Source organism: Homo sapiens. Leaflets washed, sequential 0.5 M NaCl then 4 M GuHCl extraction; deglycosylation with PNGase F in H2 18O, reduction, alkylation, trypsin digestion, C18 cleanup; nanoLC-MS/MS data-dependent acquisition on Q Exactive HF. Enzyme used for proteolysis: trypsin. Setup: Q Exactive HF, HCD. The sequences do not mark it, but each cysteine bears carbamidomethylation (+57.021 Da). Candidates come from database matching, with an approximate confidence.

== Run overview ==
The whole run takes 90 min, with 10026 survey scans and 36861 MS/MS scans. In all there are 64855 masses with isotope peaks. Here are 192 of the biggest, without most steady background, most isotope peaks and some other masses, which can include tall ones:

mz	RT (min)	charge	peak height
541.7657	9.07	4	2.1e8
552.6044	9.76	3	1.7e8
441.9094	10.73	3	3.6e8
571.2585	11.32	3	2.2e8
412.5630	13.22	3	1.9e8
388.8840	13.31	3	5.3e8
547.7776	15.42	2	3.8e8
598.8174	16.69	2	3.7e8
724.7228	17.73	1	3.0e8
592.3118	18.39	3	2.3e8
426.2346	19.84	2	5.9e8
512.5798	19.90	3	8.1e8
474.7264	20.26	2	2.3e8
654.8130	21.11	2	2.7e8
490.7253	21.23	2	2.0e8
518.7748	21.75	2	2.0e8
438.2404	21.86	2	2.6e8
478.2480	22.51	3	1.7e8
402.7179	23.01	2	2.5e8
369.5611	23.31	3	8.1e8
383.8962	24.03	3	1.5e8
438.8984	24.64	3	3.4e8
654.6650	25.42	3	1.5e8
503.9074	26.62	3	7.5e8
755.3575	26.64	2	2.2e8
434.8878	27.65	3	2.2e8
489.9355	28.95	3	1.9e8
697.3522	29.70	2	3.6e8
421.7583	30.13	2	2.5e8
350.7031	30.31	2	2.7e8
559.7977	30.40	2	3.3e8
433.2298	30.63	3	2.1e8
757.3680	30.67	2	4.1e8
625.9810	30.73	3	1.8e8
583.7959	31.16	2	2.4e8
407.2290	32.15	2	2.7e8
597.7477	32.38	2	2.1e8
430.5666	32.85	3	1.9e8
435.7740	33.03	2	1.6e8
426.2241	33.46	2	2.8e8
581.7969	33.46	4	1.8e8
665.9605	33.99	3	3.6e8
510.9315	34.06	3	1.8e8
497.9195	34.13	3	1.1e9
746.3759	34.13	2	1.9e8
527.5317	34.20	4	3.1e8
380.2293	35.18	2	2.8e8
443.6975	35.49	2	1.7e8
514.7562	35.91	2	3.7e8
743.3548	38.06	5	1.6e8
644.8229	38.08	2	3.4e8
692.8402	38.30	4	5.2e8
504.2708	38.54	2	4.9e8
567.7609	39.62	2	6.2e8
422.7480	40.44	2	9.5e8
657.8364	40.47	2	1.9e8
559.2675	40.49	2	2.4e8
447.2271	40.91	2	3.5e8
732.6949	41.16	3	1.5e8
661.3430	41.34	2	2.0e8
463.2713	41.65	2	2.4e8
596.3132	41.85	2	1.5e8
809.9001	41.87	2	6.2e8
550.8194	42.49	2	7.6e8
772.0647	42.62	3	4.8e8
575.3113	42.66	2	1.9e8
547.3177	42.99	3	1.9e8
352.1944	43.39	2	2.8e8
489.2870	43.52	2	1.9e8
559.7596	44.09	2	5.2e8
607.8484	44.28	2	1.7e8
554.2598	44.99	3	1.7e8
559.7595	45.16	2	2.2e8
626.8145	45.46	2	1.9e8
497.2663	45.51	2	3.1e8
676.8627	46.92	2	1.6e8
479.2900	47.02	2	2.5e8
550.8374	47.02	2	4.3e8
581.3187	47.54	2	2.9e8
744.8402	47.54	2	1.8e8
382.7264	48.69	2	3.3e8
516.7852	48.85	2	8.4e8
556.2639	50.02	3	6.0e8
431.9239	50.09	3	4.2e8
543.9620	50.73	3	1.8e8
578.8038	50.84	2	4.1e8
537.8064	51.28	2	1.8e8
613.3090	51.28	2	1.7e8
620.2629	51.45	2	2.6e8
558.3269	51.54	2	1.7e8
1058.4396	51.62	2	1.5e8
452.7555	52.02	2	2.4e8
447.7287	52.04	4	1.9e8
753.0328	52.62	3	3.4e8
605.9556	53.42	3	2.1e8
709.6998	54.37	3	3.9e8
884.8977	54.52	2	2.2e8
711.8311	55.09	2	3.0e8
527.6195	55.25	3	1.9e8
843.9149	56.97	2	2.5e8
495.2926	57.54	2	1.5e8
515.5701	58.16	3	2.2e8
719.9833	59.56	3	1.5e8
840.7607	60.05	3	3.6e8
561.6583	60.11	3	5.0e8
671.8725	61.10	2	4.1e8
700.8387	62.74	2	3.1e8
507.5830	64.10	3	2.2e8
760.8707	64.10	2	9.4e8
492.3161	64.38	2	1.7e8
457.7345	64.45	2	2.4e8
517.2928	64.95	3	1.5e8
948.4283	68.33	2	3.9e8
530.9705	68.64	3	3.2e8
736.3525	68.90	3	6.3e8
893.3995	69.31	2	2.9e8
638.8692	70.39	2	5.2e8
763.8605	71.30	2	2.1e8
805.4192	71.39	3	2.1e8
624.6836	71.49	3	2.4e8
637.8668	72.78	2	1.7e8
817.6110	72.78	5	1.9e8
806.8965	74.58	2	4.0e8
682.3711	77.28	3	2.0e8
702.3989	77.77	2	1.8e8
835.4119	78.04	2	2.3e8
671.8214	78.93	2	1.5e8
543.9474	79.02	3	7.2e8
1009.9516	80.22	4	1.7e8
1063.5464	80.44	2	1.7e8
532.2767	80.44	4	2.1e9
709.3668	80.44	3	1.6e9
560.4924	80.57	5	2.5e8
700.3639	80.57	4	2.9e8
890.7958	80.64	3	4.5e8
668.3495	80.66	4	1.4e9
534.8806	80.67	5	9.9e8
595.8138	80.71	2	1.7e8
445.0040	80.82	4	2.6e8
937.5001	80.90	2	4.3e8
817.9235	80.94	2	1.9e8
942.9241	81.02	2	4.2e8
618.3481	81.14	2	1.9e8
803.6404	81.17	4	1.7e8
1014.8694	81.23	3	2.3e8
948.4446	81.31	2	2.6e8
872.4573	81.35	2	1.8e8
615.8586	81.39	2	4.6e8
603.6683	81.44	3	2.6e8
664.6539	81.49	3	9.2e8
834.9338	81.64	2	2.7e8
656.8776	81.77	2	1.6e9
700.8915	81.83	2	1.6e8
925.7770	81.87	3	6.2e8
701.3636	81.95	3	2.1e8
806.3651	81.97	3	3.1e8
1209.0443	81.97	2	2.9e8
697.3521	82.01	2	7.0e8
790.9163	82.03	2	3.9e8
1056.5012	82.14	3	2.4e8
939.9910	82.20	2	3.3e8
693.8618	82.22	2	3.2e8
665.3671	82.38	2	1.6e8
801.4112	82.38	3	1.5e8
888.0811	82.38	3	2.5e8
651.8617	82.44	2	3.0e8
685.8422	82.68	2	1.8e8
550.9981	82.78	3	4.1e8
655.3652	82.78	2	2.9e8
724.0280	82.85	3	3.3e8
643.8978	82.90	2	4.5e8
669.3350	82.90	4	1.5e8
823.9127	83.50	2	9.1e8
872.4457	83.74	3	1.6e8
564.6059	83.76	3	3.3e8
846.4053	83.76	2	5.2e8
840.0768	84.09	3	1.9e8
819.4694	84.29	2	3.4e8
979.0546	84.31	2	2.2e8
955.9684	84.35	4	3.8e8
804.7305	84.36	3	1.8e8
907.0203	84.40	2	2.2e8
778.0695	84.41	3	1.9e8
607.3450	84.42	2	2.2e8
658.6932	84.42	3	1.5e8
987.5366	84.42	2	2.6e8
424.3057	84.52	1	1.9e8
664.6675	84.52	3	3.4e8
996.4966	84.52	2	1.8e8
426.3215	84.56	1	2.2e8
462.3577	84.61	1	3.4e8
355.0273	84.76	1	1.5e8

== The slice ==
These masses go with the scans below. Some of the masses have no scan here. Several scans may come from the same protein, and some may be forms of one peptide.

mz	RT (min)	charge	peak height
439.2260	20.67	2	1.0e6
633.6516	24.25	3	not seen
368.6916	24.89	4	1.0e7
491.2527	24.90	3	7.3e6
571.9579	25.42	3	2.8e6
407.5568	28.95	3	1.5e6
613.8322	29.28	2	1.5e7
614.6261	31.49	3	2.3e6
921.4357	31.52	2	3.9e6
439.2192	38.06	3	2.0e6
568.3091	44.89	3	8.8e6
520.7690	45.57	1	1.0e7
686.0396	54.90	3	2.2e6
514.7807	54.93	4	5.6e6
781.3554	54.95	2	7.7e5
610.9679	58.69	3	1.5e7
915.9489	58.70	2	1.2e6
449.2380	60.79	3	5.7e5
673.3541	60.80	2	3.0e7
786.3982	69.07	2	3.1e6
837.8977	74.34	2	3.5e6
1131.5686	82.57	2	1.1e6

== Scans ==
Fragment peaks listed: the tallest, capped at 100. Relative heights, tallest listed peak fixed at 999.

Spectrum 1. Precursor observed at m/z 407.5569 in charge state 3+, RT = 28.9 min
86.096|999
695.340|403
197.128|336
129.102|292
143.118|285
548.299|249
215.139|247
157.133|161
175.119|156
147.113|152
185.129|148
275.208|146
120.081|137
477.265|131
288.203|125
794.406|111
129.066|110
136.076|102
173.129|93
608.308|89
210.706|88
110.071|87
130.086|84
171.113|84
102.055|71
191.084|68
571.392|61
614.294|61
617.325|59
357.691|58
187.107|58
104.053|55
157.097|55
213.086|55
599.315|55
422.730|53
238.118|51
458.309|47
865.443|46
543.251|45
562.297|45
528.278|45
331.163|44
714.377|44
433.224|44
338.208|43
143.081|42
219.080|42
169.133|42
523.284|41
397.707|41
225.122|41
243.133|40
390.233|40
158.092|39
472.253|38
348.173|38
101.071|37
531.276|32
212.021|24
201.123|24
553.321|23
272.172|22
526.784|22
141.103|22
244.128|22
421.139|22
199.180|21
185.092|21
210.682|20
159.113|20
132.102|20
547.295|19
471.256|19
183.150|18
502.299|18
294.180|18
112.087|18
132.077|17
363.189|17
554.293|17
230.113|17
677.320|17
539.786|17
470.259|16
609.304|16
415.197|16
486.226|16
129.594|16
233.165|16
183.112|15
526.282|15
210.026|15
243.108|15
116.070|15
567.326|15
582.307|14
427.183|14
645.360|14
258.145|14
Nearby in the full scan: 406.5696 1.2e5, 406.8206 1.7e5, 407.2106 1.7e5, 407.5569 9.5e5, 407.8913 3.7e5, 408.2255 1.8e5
Rank 1: EILAVSMSDKK
Est. probability: 99%
Labelled peaks:
imm(L/I): 86.096
a1: 102.055
imm(M): 104.053
y1-H2O: 129.102
y2-NH3++: 129.594
y1-NH3: 130.086
internal AV-CO: 143.118
y1: 147.113
internal LA-CO: 157.133
internal AV: 171.113
internal LA: 185.129
y3-NH3++: 187.107
internal SM-CO: 191.084
a2: 215.139
internal SM: 219.080
b2-H2O: 225.122
b2: 243.133
internal DK: 244.128
internal AVS: 258.145
y2: 275.208
internal SDK: 331.163
b3-H2O: 338.208
y6++: 348.173
y3: 390.233
y7++: 397.707
internal SMSD: 421.139
y8++: 433.224
y4: 477.265
y5: 608.308
y6: 695.340
y7: 794.406
y8: 865.443

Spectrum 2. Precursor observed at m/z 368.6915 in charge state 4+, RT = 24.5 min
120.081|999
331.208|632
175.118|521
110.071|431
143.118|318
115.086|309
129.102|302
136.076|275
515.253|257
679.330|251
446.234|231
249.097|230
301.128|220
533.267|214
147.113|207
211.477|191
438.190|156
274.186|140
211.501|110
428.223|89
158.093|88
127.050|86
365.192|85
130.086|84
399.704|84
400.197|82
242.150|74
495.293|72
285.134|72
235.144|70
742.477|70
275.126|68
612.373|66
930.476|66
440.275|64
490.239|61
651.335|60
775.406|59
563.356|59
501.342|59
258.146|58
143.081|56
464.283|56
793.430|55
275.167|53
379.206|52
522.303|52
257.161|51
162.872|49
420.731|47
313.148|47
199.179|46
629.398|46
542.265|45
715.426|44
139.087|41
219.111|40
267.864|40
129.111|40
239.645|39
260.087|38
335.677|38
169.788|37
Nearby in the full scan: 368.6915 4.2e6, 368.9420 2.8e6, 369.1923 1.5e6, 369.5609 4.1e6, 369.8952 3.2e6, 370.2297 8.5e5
Rank 1: AAVYHHFISDGVR
Est. probability: 99%
Labelled peaks:
imm(H): 110.071
a2: 115.086
imm(F): 120.081
imm(Y): 136.076
b2: 143.081
y1-NH3: 158.093
y1: 175.118
b3: 242.150
y2-NH3: 257.161
internal SDG: 260.087
y2: 274.186
internal HH: 275.126
internal HF: 285.134
internal YH: 301.128
y3: 331.208
internal VYH: 400.197
y4-H2O: 428.223
internal YHH: 438.190
y4: 446.234
y5-H2O: 515.253
y5: 533.267
b5: 542.265
a6: 651.335
b6: 679.330
y7-H2O: 775.406
y8: 930.476

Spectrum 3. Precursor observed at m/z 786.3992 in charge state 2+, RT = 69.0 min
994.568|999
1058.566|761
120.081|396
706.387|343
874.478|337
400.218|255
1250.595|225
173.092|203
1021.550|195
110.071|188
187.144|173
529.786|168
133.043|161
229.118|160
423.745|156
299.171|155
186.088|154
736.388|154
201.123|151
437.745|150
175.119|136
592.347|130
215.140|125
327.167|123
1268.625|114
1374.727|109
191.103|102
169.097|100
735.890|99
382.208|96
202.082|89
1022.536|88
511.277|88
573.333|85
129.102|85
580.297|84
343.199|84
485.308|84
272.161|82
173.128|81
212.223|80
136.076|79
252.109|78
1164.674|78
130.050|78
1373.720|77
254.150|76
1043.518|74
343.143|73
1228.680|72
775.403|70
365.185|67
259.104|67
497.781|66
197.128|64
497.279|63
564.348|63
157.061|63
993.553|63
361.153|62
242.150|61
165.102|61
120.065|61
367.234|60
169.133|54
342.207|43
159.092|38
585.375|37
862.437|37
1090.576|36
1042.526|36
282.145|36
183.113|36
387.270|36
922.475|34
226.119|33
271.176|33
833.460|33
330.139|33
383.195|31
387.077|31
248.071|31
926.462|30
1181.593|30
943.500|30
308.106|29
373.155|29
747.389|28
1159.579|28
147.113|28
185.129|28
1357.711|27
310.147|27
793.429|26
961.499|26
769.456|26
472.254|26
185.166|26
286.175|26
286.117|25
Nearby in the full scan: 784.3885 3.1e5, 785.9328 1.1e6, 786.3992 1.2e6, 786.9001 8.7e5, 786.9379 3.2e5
Rank 1: VELLHNPAFCSLAT
Est. probability: 99%
Labelled peaks:
imm(H): 110.071
y1: 120.065
imm(F): 120.081
imm(C(cam)): 133.043
y2-H2O: 173.092
y2: 191.103
a2: 201.123
b2: 229.118
internal SLA-H2O: 254.150
internal SLA: 272.161
y3-H2O: 286.175
b3: 342.207
internal CSL-H2O: 343.143
internal CSL: 361.153
b8++: 437.745
b9++: 511.277
a5: 564.348
b5: 592.347
b6: 706.387
b8: 874.478
a9: 993.553
b9: 1021.550
b10: 1181.593
b11-H2O: 1250.595
b11: 1268.625

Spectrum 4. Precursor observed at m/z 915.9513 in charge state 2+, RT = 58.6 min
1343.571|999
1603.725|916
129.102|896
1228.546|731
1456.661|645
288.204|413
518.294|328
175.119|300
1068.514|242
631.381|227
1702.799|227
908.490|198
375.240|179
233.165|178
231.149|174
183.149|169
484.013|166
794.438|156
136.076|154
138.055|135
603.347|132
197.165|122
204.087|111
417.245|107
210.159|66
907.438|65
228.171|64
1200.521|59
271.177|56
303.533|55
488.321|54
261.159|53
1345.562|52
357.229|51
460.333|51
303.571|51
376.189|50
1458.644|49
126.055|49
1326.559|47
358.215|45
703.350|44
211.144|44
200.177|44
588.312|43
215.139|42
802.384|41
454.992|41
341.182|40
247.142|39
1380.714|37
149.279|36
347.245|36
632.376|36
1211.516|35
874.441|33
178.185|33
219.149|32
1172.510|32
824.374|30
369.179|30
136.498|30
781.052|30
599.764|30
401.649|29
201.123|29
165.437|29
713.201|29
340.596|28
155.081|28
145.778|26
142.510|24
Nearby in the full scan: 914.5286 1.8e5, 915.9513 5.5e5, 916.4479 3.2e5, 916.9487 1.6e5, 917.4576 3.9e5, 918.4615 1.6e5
Rank 1: KVFLDCCNYITELR
Est. probability: 99%
Labelled peaks:
imm(Y): 136.076
y1: 175.119
a2: 200.177
b2-H2O: 210.159
b2-NH3: 211.144
internal IT: 215.139
internal VF-CO: 219.149
b2: 228.171
internal FL-CO: 233.165
internal VF: 247.142
internal FL: 261.159
y2-NH3: 271.177
y2: 288.204
a3: 347.245
b3-H2O: 357.229
b3-NH3: 358.215
b3: 375.240
internal FLD: 376.189
y3: 417.245
b4: 488.321
y4: 518.294
b5: 603.347
y5: 631.381
y6: 794.438
precursor-NH3++: 907.438
y7: 908.490
y8: 1068.514
b9: 1200.521
y9-NH3: 1211.516
y9: 1228.546
y10-NH3: 1326.559
y10: 1343.571
y11: 1456.661
y12: 1603.725
y13: 1702.799

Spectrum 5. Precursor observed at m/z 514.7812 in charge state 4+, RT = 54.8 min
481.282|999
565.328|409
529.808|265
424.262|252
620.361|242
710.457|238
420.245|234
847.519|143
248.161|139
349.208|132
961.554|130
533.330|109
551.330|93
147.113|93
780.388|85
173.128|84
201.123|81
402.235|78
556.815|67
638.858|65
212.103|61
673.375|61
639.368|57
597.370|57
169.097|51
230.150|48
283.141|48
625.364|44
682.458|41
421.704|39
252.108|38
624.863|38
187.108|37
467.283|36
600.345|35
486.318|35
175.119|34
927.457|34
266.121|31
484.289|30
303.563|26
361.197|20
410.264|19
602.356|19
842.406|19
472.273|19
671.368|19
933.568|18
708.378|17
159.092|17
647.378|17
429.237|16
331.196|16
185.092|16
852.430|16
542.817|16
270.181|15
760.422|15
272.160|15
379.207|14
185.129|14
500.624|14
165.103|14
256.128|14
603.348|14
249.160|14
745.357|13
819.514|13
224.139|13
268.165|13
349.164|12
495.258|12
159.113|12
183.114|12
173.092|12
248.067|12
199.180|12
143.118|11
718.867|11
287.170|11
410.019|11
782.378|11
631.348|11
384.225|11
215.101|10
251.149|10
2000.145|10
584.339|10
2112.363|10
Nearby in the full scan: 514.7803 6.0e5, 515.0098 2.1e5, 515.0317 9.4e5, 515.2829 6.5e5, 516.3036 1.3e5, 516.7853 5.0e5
Rank 1: VRVELLHNPAFCSLATTK
Est. probability: 99%
Labelled peaks:
y1: 147.113
internal PA: 169.097
internal AT: 173.092
internal SL-CO: 173.128
internal SL-H2O: 183.114
internal LA: 185.129
internal SL: 201.123
internal NP: 212.103
y2-H2O: 230.150
internal CS: 248.067
y2: 248.161
internal LH: 251.149
internal HN: 252.108
internal SLA: 272.160
internal NPA: 283.141
y3-H2O: 331.196
internal HNP: 349.164
y3: 349.208
y4-H2O: 402.235
y4: 420.245
b7++: 424.262
b8-H2O++: 472.273
b8++: 481.282
b4: 484.289
b9++: 529.808
y5: 533.330
b10-NH3++: 556.815
b10++: 565.328
b5: 597.370
y6-H2O: 602.356
y6: 620.361
b11++: 638.858
a6: 682.458
b6: 710.457
y7: 780.388
a7: 819.514
b7: 847.519
y8: 927.457
a8: 933.568
b8: 961.554

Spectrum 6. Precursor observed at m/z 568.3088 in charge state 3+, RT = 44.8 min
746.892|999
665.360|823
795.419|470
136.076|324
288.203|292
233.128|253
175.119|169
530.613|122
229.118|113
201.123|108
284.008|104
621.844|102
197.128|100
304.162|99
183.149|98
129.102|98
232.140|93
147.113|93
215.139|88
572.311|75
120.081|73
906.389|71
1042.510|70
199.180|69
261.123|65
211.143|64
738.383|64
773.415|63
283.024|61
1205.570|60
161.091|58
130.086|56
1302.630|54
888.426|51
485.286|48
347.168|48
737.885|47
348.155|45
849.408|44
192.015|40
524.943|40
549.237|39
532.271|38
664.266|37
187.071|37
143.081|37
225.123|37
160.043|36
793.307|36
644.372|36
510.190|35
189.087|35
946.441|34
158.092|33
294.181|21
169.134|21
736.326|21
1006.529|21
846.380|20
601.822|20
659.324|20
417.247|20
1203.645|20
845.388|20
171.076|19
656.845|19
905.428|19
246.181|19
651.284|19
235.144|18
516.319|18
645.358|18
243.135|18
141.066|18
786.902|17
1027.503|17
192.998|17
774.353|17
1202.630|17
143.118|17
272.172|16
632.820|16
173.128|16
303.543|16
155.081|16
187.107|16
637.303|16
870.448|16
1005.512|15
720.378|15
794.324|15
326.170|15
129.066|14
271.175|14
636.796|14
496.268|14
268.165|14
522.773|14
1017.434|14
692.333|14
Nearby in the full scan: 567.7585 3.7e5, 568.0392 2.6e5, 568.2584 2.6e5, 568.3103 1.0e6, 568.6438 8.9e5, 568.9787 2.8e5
Rank 1: LPYSVVRN[+0.9840]EQVEIR
Est. probability: 95%
Labelled peaks:
imm(Y): 136.076
y1-NH3: 158.092
y1: 175.119
a2: 183.149
internal SV: 187.107
internal VE-CO: 201.123
b2: 211.143
internal EI-CO: 215.139
internal EI-H2O: 225.123
internal VE: 229.118
internal PY-CO: 233.128
internal EI: 243.135
internal PY: 261.123
y2-NH3: 271.175
y2: 288.203
internal PYS: 348.155
y3: 417.247
y4: 516.319
y8++: 522.773
y13+++: 530.613
y9++: 572.311
y10++: 621.844
y5: 644.372
y11-NH3++: 656.845
y11++: 665.360
y12-H2O++: 737.885
y12-NH3++: 738.383
y12++: 746.892
y6: 773.415
y13-NH3++: 786.902
y13++: 795.419

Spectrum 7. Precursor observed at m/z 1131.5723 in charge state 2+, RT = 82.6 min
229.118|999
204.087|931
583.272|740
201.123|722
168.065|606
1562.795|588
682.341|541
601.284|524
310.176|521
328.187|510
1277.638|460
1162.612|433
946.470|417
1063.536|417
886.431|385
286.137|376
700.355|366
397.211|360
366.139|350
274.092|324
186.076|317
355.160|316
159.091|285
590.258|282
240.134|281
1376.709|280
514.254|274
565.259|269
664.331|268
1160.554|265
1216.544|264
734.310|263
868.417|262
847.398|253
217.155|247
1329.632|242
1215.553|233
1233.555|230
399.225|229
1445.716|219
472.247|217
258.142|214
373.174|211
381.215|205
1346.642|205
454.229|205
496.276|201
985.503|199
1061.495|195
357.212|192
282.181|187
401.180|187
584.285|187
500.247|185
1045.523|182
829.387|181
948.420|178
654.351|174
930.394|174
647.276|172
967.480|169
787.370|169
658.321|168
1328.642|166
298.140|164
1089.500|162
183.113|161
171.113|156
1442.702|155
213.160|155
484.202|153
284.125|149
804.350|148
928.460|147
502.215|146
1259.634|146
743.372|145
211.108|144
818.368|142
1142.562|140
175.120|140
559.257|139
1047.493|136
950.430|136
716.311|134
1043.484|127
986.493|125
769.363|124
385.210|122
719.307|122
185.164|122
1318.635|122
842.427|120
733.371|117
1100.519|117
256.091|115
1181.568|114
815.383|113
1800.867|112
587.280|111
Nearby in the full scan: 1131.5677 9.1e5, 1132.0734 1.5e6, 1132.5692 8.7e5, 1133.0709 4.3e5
Rank 1: EVVADSVWVDVKDSCVGSLVV
Est. probability: 99%
Labelled peaks:
imm(W): 159.091
internal VA: 171.113
internal LV-CO: 185.164
a2: 201.123
b2-H2O: 211.108
internal LV: 213.160
y2: 217.155
b2: 229.118
internal VAD: 286.137
b3-H2O: 310.176
b3: 328.187
internal VGSL: 357.212
internal VADS: 373.174
b4-H2O: 381.215
internal VVAD: 385.210
b4: 399.225
internal WVD: 401.180
internal VWVD: 500.247
b5: 514.254
b6-H2O: 583.272
b6: 601.284
b7-H2O: 682.341
b7: 700.355
b8-H2O: 868.417
b8: 886.431
b9-H2O: 967.480
b9: 985.503
y10-H2O: 1045.523
y10: 1063.536
b10: 1100.519
y11: 1162.612
b11-H2O: 1181.568
y12-H2O: 1259.634
y12: 1277.638
y13: 1376.709
b13: 1442.702
y14: 1562.795

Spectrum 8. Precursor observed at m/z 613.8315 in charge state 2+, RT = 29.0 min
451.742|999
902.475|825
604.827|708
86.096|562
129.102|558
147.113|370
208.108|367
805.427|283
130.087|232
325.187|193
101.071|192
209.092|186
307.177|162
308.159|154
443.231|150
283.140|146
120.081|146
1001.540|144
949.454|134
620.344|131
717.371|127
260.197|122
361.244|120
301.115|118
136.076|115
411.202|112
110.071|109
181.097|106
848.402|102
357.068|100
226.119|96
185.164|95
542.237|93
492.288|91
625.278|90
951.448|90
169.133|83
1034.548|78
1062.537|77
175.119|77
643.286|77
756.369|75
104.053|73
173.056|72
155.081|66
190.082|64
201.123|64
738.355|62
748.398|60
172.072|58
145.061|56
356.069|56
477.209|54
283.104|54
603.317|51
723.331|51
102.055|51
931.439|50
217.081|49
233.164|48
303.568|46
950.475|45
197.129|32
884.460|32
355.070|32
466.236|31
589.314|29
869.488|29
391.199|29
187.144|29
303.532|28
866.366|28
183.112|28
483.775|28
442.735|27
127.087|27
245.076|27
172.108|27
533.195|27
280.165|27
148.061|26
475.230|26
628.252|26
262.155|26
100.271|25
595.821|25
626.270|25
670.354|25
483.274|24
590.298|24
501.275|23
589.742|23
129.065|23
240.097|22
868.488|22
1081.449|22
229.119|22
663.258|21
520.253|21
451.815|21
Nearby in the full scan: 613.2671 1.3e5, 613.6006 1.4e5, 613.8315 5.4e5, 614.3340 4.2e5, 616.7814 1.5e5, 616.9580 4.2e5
Rank 1: QPVPGQQMTLK
Est. probability: 99%
Labelled peaks:
imm(L/I): 86.096
a1: 101.071
imm(M): 104.053
internal PG-CO: 127.087
y1-H2O: 129.102
y1-NH3: 130.087
y1: 147.113
internal PG: 155.081
internal PV-CO: 169.133
internal PV: 197.129
b2-H2O: 208.108
b2-NH3: 209.092
b2: 226.119
y2: 260.197
internal PGQ: 283.140
b3-H2O: 307.177
b3-NH3: 308.159
b3: 325.187
y3: 361.244
y8-H2O++: 442.735
y8-NH3++: 443.231
y8++: 451.742
y4: 492.288
y9++: 501.275
internal PGQQM: 542.237
b6-H2O: 589.314
b6-NH3: 590.298
y5-NH3: 603.317
precursor-H2O++: 604.827
y5: 620.344
internal PGQQMT: 643.286
b7-H2O: 717.371
y6: 748.398
y7: 805.427
b8-H2O: 848.402
y8-H2O: 884.460
y8: 902.475
b9-H2O: 949.454
y9: 1001.540
b10-H2O: 1062.537

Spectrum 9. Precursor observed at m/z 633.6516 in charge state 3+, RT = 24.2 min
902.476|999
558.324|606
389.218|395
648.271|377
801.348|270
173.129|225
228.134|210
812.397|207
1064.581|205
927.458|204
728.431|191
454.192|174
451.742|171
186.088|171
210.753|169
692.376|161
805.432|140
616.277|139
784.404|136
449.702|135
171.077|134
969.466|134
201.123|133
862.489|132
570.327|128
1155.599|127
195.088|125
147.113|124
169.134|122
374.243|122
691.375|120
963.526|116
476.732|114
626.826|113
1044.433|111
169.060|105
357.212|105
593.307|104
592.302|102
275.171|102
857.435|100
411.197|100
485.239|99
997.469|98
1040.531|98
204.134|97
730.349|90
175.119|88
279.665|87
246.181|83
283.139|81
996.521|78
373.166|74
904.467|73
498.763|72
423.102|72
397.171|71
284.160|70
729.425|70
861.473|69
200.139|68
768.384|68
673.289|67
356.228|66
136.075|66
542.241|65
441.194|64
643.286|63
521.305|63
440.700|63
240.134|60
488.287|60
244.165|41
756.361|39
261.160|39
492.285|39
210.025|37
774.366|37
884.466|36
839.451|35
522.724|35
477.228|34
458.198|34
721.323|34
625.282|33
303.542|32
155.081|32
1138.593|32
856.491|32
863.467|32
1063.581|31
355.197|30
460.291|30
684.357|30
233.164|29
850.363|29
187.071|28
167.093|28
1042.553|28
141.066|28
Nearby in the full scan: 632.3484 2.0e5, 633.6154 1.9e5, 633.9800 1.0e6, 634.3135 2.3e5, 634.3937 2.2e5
Against scan 8, this peptide measures about 672.28 Da heavier. Shared peaks include scan 8's y1, y4, y7, y8 and y8++. Shifted by that mass: scan 8's b3 to 997.469 (b9 here).
Rank 1: GQSEDRQPVPGQQMTLK
Est. probability: 99%
Labelled peaks:
y1: 147.113
b2-NH3: 169.060
b2: 186.088
internal PGQ: 283.139
internal PGQQ: 411.197
b8-H2O++: 440.700
b8-NH3++: 441.194
b8++: 449.702
y8++: 451.742
y4: 492.285
internal PGQQM: 542.241
internal PGQQMT: 643.286
b6: 673.289
b7: 801.348
y7: 805.432
y15++: 857.435
y8-H2O: 884.466
y8: 902.476
b9: 997.469

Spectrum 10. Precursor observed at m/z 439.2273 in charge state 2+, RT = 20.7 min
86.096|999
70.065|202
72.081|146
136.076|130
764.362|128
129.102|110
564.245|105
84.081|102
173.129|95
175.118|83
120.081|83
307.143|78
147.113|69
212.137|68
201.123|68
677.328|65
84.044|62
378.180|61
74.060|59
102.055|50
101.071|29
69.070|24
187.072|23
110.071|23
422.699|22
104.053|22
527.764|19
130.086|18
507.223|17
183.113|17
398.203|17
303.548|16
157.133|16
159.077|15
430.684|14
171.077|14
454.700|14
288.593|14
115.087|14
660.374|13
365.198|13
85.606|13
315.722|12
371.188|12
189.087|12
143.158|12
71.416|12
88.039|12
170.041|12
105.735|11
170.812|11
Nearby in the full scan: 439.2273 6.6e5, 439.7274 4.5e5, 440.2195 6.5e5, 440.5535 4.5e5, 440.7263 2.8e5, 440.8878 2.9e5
Rank 1: ISLGEACK
Est. probability: 99%
Labelled peaks:
imm(E-H2O): 84.044
imm(K-NH3): 84.081
imm(L/I): 86.096
imm(E): 102.055
y1-H2O: 129.102
y1-NH3: 130.086
y1: 147.113
internal GE-CO: 159.077
a2: 173.129
b2-H2O: 183.113
internal GE: 187.072
b2: 201.123
y2: 307.143
y3: 378.180
y4: 507.223
y5: 564.245
y6: 677.328
y7: 764.362

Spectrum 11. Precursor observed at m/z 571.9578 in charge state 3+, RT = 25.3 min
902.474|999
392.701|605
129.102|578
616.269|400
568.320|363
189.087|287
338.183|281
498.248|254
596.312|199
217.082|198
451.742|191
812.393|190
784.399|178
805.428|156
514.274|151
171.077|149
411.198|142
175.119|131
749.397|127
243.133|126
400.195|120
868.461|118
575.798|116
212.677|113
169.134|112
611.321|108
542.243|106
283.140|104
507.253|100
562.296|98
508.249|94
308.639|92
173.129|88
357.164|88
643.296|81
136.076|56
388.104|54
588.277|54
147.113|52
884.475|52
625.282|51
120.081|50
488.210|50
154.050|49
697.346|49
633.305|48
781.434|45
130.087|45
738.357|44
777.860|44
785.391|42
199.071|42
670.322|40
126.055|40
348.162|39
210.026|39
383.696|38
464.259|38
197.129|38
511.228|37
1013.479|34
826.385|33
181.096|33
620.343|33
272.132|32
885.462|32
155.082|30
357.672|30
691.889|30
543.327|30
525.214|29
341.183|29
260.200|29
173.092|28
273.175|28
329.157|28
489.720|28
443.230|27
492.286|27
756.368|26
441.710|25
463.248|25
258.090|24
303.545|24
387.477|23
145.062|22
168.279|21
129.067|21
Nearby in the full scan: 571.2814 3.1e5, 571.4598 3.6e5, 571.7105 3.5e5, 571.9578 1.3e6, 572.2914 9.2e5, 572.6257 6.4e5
Compared with scan 9, this peptide measures about 185.08 Da lighter. Recurring here: scan 9's y1, y4, y7, y8 and y8++. Shifted by that mass, divided by the ion's charge: scan 9's b6 to 488.210 (b4 here), b7 to 616.269 (b5 here), b8++ to 357.164 (b6++ here), b9 to 812.393 (b7 here).
Rank 1: SEDRQPVPGQQMTLK
Est. probability: 99%
Labelled peaks:
y1-H2O: 129.102
y1-NH3: 130.087
y1: 147.113
a2: 189.087
b2-H2O: 199.071
b2: 217.082
y2: 260.200
internal PGQ: 283.140
b5++: 308.639
b6-H2O++: 348.162
b6++: 357.164
internal DRQ: 400.195
internal PGQQ: 411.198
y8-NH3++: 443.230
y8++: 451.742
b4: 488.210
y4: 492.286
internal PGQQM: 542.243
a5: 588.277
b5: 616.269
y5: 620.343
y12++: 691.889
y13++: 749.397
a7: 784.399
y7: 805.428
b7: 812.393
y8-H2O: 884.475
y8-NH3: 885.462
y8: 902.474

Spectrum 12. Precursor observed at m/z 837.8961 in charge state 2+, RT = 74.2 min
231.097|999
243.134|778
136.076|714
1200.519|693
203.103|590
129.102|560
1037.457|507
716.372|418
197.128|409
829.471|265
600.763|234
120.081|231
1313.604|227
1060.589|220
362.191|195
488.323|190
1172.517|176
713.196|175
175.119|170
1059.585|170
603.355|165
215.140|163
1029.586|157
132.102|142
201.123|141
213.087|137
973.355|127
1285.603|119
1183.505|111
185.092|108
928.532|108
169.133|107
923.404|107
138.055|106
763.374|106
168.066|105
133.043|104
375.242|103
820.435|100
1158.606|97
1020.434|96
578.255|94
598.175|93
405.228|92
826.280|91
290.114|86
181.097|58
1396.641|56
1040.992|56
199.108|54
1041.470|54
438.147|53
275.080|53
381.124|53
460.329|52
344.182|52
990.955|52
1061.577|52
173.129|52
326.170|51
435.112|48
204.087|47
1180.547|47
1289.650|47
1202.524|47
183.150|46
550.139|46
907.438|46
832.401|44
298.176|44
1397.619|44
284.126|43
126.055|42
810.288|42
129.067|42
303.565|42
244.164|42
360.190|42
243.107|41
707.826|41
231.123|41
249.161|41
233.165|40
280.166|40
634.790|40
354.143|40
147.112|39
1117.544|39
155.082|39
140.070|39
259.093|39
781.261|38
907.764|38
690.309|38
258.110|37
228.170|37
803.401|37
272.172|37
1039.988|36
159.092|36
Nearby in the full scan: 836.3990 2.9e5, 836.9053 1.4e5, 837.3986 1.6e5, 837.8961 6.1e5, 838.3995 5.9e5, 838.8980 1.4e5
Relative to scan 4, this peptide measures about 156.11 Da lighter. Recurring here: that scan's b2, b3, b4, b5 and b9. Shifted by that mass: that scan's y4 to 362.191 (y3 here).
Rank 1: KVFLDCCNYITEL
Est. probability: 99%
Labelled peaks:
imm(F): 120.081
y1: 132.102
imm(C(cam)): 133.043
imm(Y): 136.076
b2: 228.170
y2-H2O: 243.134
y3-H2O: 344.182
y3: 362.191
b3: 375.242
internal CCN: 435.112
internal CNY: 438.147
a4: 460.329
b4: 488.323
internal DCCN: 550.139
internal CCNY: 598.175
b9++: 600.763
b5: 603.355
b11++: 707.826
b6: 763.374
b7: 923.404
b8-NH3: 1020.434
b8: 1037.457
a9: 1172.517
b9-NH3: 1183.505
b9: 1200.519
a10: 1285.603
b10: 1313.604
b11-H2O: 1396.641
b11-NH3: 1397.619

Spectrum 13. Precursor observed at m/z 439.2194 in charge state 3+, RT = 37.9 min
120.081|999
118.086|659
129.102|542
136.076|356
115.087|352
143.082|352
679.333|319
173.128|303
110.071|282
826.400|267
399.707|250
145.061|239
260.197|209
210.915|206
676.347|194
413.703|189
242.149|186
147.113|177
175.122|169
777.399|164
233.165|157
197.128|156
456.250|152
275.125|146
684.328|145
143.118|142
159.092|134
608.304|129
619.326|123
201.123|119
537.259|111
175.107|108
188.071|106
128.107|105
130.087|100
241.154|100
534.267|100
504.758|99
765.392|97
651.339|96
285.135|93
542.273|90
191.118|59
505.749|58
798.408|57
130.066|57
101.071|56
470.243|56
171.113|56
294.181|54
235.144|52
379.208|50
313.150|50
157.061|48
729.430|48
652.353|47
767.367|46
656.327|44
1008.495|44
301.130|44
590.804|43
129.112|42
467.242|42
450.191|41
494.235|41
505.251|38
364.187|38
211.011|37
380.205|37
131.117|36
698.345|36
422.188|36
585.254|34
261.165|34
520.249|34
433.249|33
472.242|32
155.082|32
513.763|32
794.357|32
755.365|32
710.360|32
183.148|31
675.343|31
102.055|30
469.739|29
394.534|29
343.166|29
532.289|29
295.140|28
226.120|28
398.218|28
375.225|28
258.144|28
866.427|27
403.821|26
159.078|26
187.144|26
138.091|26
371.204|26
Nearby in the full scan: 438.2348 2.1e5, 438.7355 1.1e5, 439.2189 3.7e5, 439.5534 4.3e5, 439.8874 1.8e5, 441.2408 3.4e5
Relative to scan 2, this peptide measures about 156.10 Da lighter. Shared peaks include that scan's b2, b3, b5 and b6. Shifted by that mass: that scan's y2 to 118.086 (y1 here), y3 to 175.107 (y2 here).
Rank 1: AAVYHHFISDGV
Est. probability: 99%
Labelled peaks:
imm(H): 110.071
a2: 115.087
y1: 118.086
imm(F): 120.081
imm(Y): 136.076
b2: 143.082
y2: 175.107
b3: 242.149
internal HFI: 398.218
b7++: 413.703
b8++: 470.243
y5-H2O: 472.242
b9-H2O++: 504.758
b9++: 513.763
internal VYHH: 537.259
b5: 542.273
internal YHHF: 585.254
a6: 651.339
b6: 679.333
a7: 798.408
b7: 826.400
b9-H2O: 1008.495

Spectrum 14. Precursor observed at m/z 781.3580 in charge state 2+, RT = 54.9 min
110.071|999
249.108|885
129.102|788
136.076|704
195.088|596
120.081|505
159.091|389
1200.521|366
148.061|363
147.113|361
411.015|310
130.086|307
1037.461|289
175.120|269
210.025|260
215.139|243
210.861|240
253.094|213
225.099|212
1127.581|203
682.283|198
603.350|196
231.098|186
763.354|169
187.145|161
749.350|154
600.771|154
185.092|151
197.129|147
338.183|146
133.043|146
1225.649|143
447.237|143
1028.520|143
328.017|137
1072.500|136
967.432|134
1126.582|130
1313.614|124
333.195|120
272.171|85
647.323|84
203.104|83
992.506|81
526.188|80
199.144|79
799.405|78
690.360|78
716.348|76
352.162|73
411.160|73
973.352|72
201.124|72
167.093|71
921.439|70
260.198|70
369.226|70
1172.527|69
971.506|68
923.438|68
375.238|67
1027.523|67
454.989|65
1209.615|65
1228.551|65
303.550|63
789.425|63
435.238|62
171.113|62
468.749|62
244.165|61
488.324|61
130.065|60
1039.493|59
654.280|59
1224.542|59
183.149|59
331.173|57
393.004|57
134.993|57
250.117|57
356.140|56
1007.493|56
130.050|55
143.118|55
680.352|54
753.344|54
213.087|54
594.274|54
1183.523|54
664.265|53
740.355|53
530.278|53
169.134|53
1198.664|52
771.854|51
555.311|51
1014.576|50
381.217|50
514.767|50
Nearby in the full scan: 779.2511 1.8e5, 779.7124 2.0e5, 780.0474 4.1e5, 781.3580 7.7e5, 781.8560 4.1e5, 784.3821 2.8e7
Against scan 12, the neutral mass is about 113.08 Da lighter. The peaks in common include that scan's b3, b4, b5, b8, b9, b9++ and b10. Shifted by that mass: that scan's y3 to 249.108 (y2 here).
Rank 1: KVFLDCCNYITE
Est. probability: 99%
Labelled peaks:
imm(F): 120.081
y1-H2O: 130.050
imm(C(cam)): 133.043
imm(Y): 136.076
y1: 148.061
y2-H2O: 231.098
y2: 249.108
b3: 375.238
b4: 488.324
b9++: 600.771
b5: 603.350
b8: 1037.461
a9: 1172.527
b9: 1200.521
b10: 1313.614

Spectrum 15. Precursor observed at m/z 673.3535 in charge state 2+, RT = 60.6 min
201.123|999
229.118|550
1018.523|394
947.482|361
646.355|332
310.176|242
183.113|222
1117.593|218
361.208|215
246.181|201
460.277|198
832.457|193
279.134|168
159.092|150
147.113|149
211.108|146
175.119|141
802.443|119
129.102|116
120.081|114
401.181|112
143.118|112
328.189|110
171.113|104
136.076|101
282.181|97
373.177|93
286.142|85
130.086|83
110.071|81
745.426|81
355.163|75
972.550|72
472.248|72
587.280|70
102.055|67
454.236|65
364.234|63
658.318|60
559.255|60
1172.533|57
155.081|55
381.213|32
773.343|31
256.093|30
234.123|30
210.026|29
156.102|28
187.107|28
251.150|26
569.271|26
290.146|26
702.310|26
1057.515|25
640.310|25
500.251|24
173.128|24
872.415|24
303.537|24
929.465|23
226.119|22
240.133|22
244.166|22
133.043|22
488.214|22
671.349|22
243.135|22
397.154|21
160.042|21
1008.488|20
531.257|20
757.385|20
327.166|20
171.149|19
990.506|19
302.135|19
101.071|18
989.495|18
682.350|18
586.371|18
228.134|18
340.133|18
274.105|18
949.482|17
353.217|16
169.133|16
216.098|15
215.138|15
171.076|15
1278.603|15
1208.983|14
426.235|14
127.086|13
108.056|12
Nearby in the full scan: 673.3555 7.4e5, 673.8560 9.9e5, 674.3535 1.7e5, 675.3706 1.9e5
Relative to scan 7, this peptide measures about 916.44 Da lighter. Shared peaks include that scan's b2 and b3. Shifted by that mass: that scan's y11 to 246.181 (y2 here), y12 to 361.208 (y3 here), y13 to 460.277 (y4 here), y14 to 646.355 (y5 here).
Rank 1: EVVADSVWVDVK
Est. probability: 99%
Labelled peaks:
a1: 102.055
y1-H2O: 129.102
y1-NH3: 130.086
internal VA-CO: 143.118
y1: 147.113
imm(W): 159.092
internal VA: 171.113
internal SV: 187.107
a2: 201.123
b2-H2O: 211.108
b2: 229.118
y2: 246.181
internal ADS-H2O: 256.093
internal ADS: 274.105
internal VAD: 286.142
internal DSV: 302.135
b3-H2O: 310.176
b3: 328.189
y3: 361.208
b4-H2O: 381.213
internal WVD: 401.181
y4: 460.277
internal DSVW: 488.214
internal VWVD: 500.251
y5: 646.355
y6: 745.426
y7: 832.457
y8-H2O: 929.465
y8: 947.482
y9: 1018.523
y10: 1117.593

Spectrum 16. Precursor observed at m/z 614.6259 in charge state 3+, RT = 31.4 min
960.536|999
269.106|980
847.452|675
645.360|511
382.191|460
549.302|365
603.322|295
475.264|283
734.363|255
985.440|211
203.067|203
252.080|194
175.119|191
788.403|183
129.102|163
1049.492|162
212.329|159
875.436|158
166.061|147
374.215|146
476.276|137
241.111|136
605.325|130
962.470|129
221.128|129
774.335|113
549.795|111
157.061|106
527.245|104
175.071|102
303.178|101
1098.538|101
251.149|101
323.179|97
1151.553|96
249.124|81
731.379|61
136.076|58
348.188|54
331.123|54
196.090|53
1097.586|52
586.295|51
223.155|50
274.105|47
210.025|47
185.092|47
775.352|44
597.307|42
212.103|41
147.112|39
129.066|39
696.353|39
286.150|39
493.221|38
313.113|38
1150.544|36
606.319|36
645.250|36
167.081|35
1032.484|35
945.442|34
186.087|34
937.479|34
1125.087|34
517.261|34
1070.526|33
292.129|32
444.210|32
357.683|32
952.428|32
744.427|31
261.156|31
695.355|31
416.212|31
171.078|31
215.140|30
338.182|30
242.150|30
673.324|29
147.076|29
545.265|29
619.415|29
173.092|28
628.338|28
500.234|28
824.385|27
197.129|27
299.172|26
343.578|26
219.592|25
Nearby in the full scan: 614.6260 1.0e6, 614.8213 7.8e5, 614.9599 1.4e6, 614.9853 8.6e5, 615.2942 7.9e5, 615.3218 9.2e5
Rank 1: SDAGLTFTSSSGQQTAQR
Est. probability: 99%
Labelled peaks:
a2: 175.071
y1: 175.119
b2: 203.067
internal AGL: 242.150
b3: 274.105
y2-NH3: 286.150
y2: 303.178
b4-H2O: 313.113
b4: 331.123
y6-NH3++: 357.683
y3: 374.215
a5: 416.212
b5: 444.210
y4: 475.264
a6: 517.261
b6-H2O: 527.245
b6: 545.265
y5-NH3: 586.295
y5: 603.322
y6: 731.379
b8-H2O: 775.352
y7: 788.403
y8: 875.436
y9-NH3: 945.442
y9: 962.470
y10-NH3: 1032.484
y10: 1049.492
y11: 1150.544

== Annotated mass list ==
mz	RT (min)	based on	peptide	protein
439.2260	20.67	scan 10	ISLGEACK	C3
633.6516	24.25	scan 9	GQSEDRQPVPGQQMTLK	C3
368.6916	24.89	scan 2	AAVYHHFISDGVR	C3
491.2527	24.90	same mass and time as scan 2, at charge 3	AAVYHHFISDGVR	C3
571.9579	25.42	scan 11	SEDRQPVPGQQMTLK	C3
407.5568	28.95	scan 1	EILAVSMSDKK	C3
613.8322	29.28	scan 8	QPVPGQQMTLK	C3
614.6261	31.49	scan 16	SDAGLTFTSSSGQQTAQR	C3
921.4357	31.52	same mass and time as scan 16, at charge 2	SDAGLTFTSSSGQQTAQR	C3
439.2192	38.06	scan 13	AAVYHHFISDGV	C3
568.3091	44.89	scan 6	LPYSVVRN[+0.9840]EQVEIR	C3
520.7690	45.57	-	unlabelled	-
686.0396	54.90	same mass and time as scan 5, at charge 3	VRVELLHNPAFCSLATTK	C3
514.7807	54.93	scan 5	VRVELLHNPAFCSLATTK	C3
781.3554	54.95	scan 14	KVFLDCCNYITE	C3
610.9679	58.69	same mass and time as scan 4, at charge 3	KVFLDCCNYITELR	C3
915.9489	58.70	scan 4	KVFLDCCNYITELR	C3
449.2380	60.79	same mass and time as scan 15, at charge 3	EVVADSVWVDVK	C3
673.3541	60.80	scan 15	EVVADSVWVDVK	C3
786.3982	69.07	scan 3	VELLHNPAFCSLAT	C3
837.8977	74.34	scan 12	KVFLDCCNYITEL	C3
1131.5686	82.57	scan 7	EVVADSVWVDVKDSCVGSLVV	C3

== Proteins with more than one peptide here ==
- Scans 1, 2, 3, 4, 5, 6, 7, 8, 9, 10, 11, 12, 13, 14, 15 and 16: 16 peptides of Complement C3 (C3, P01024). These scans cover residues 545-565, 568-584, 640-657, 714-735, 803-813, 835-848, 862-879 and 914-926 of its 1663 residues.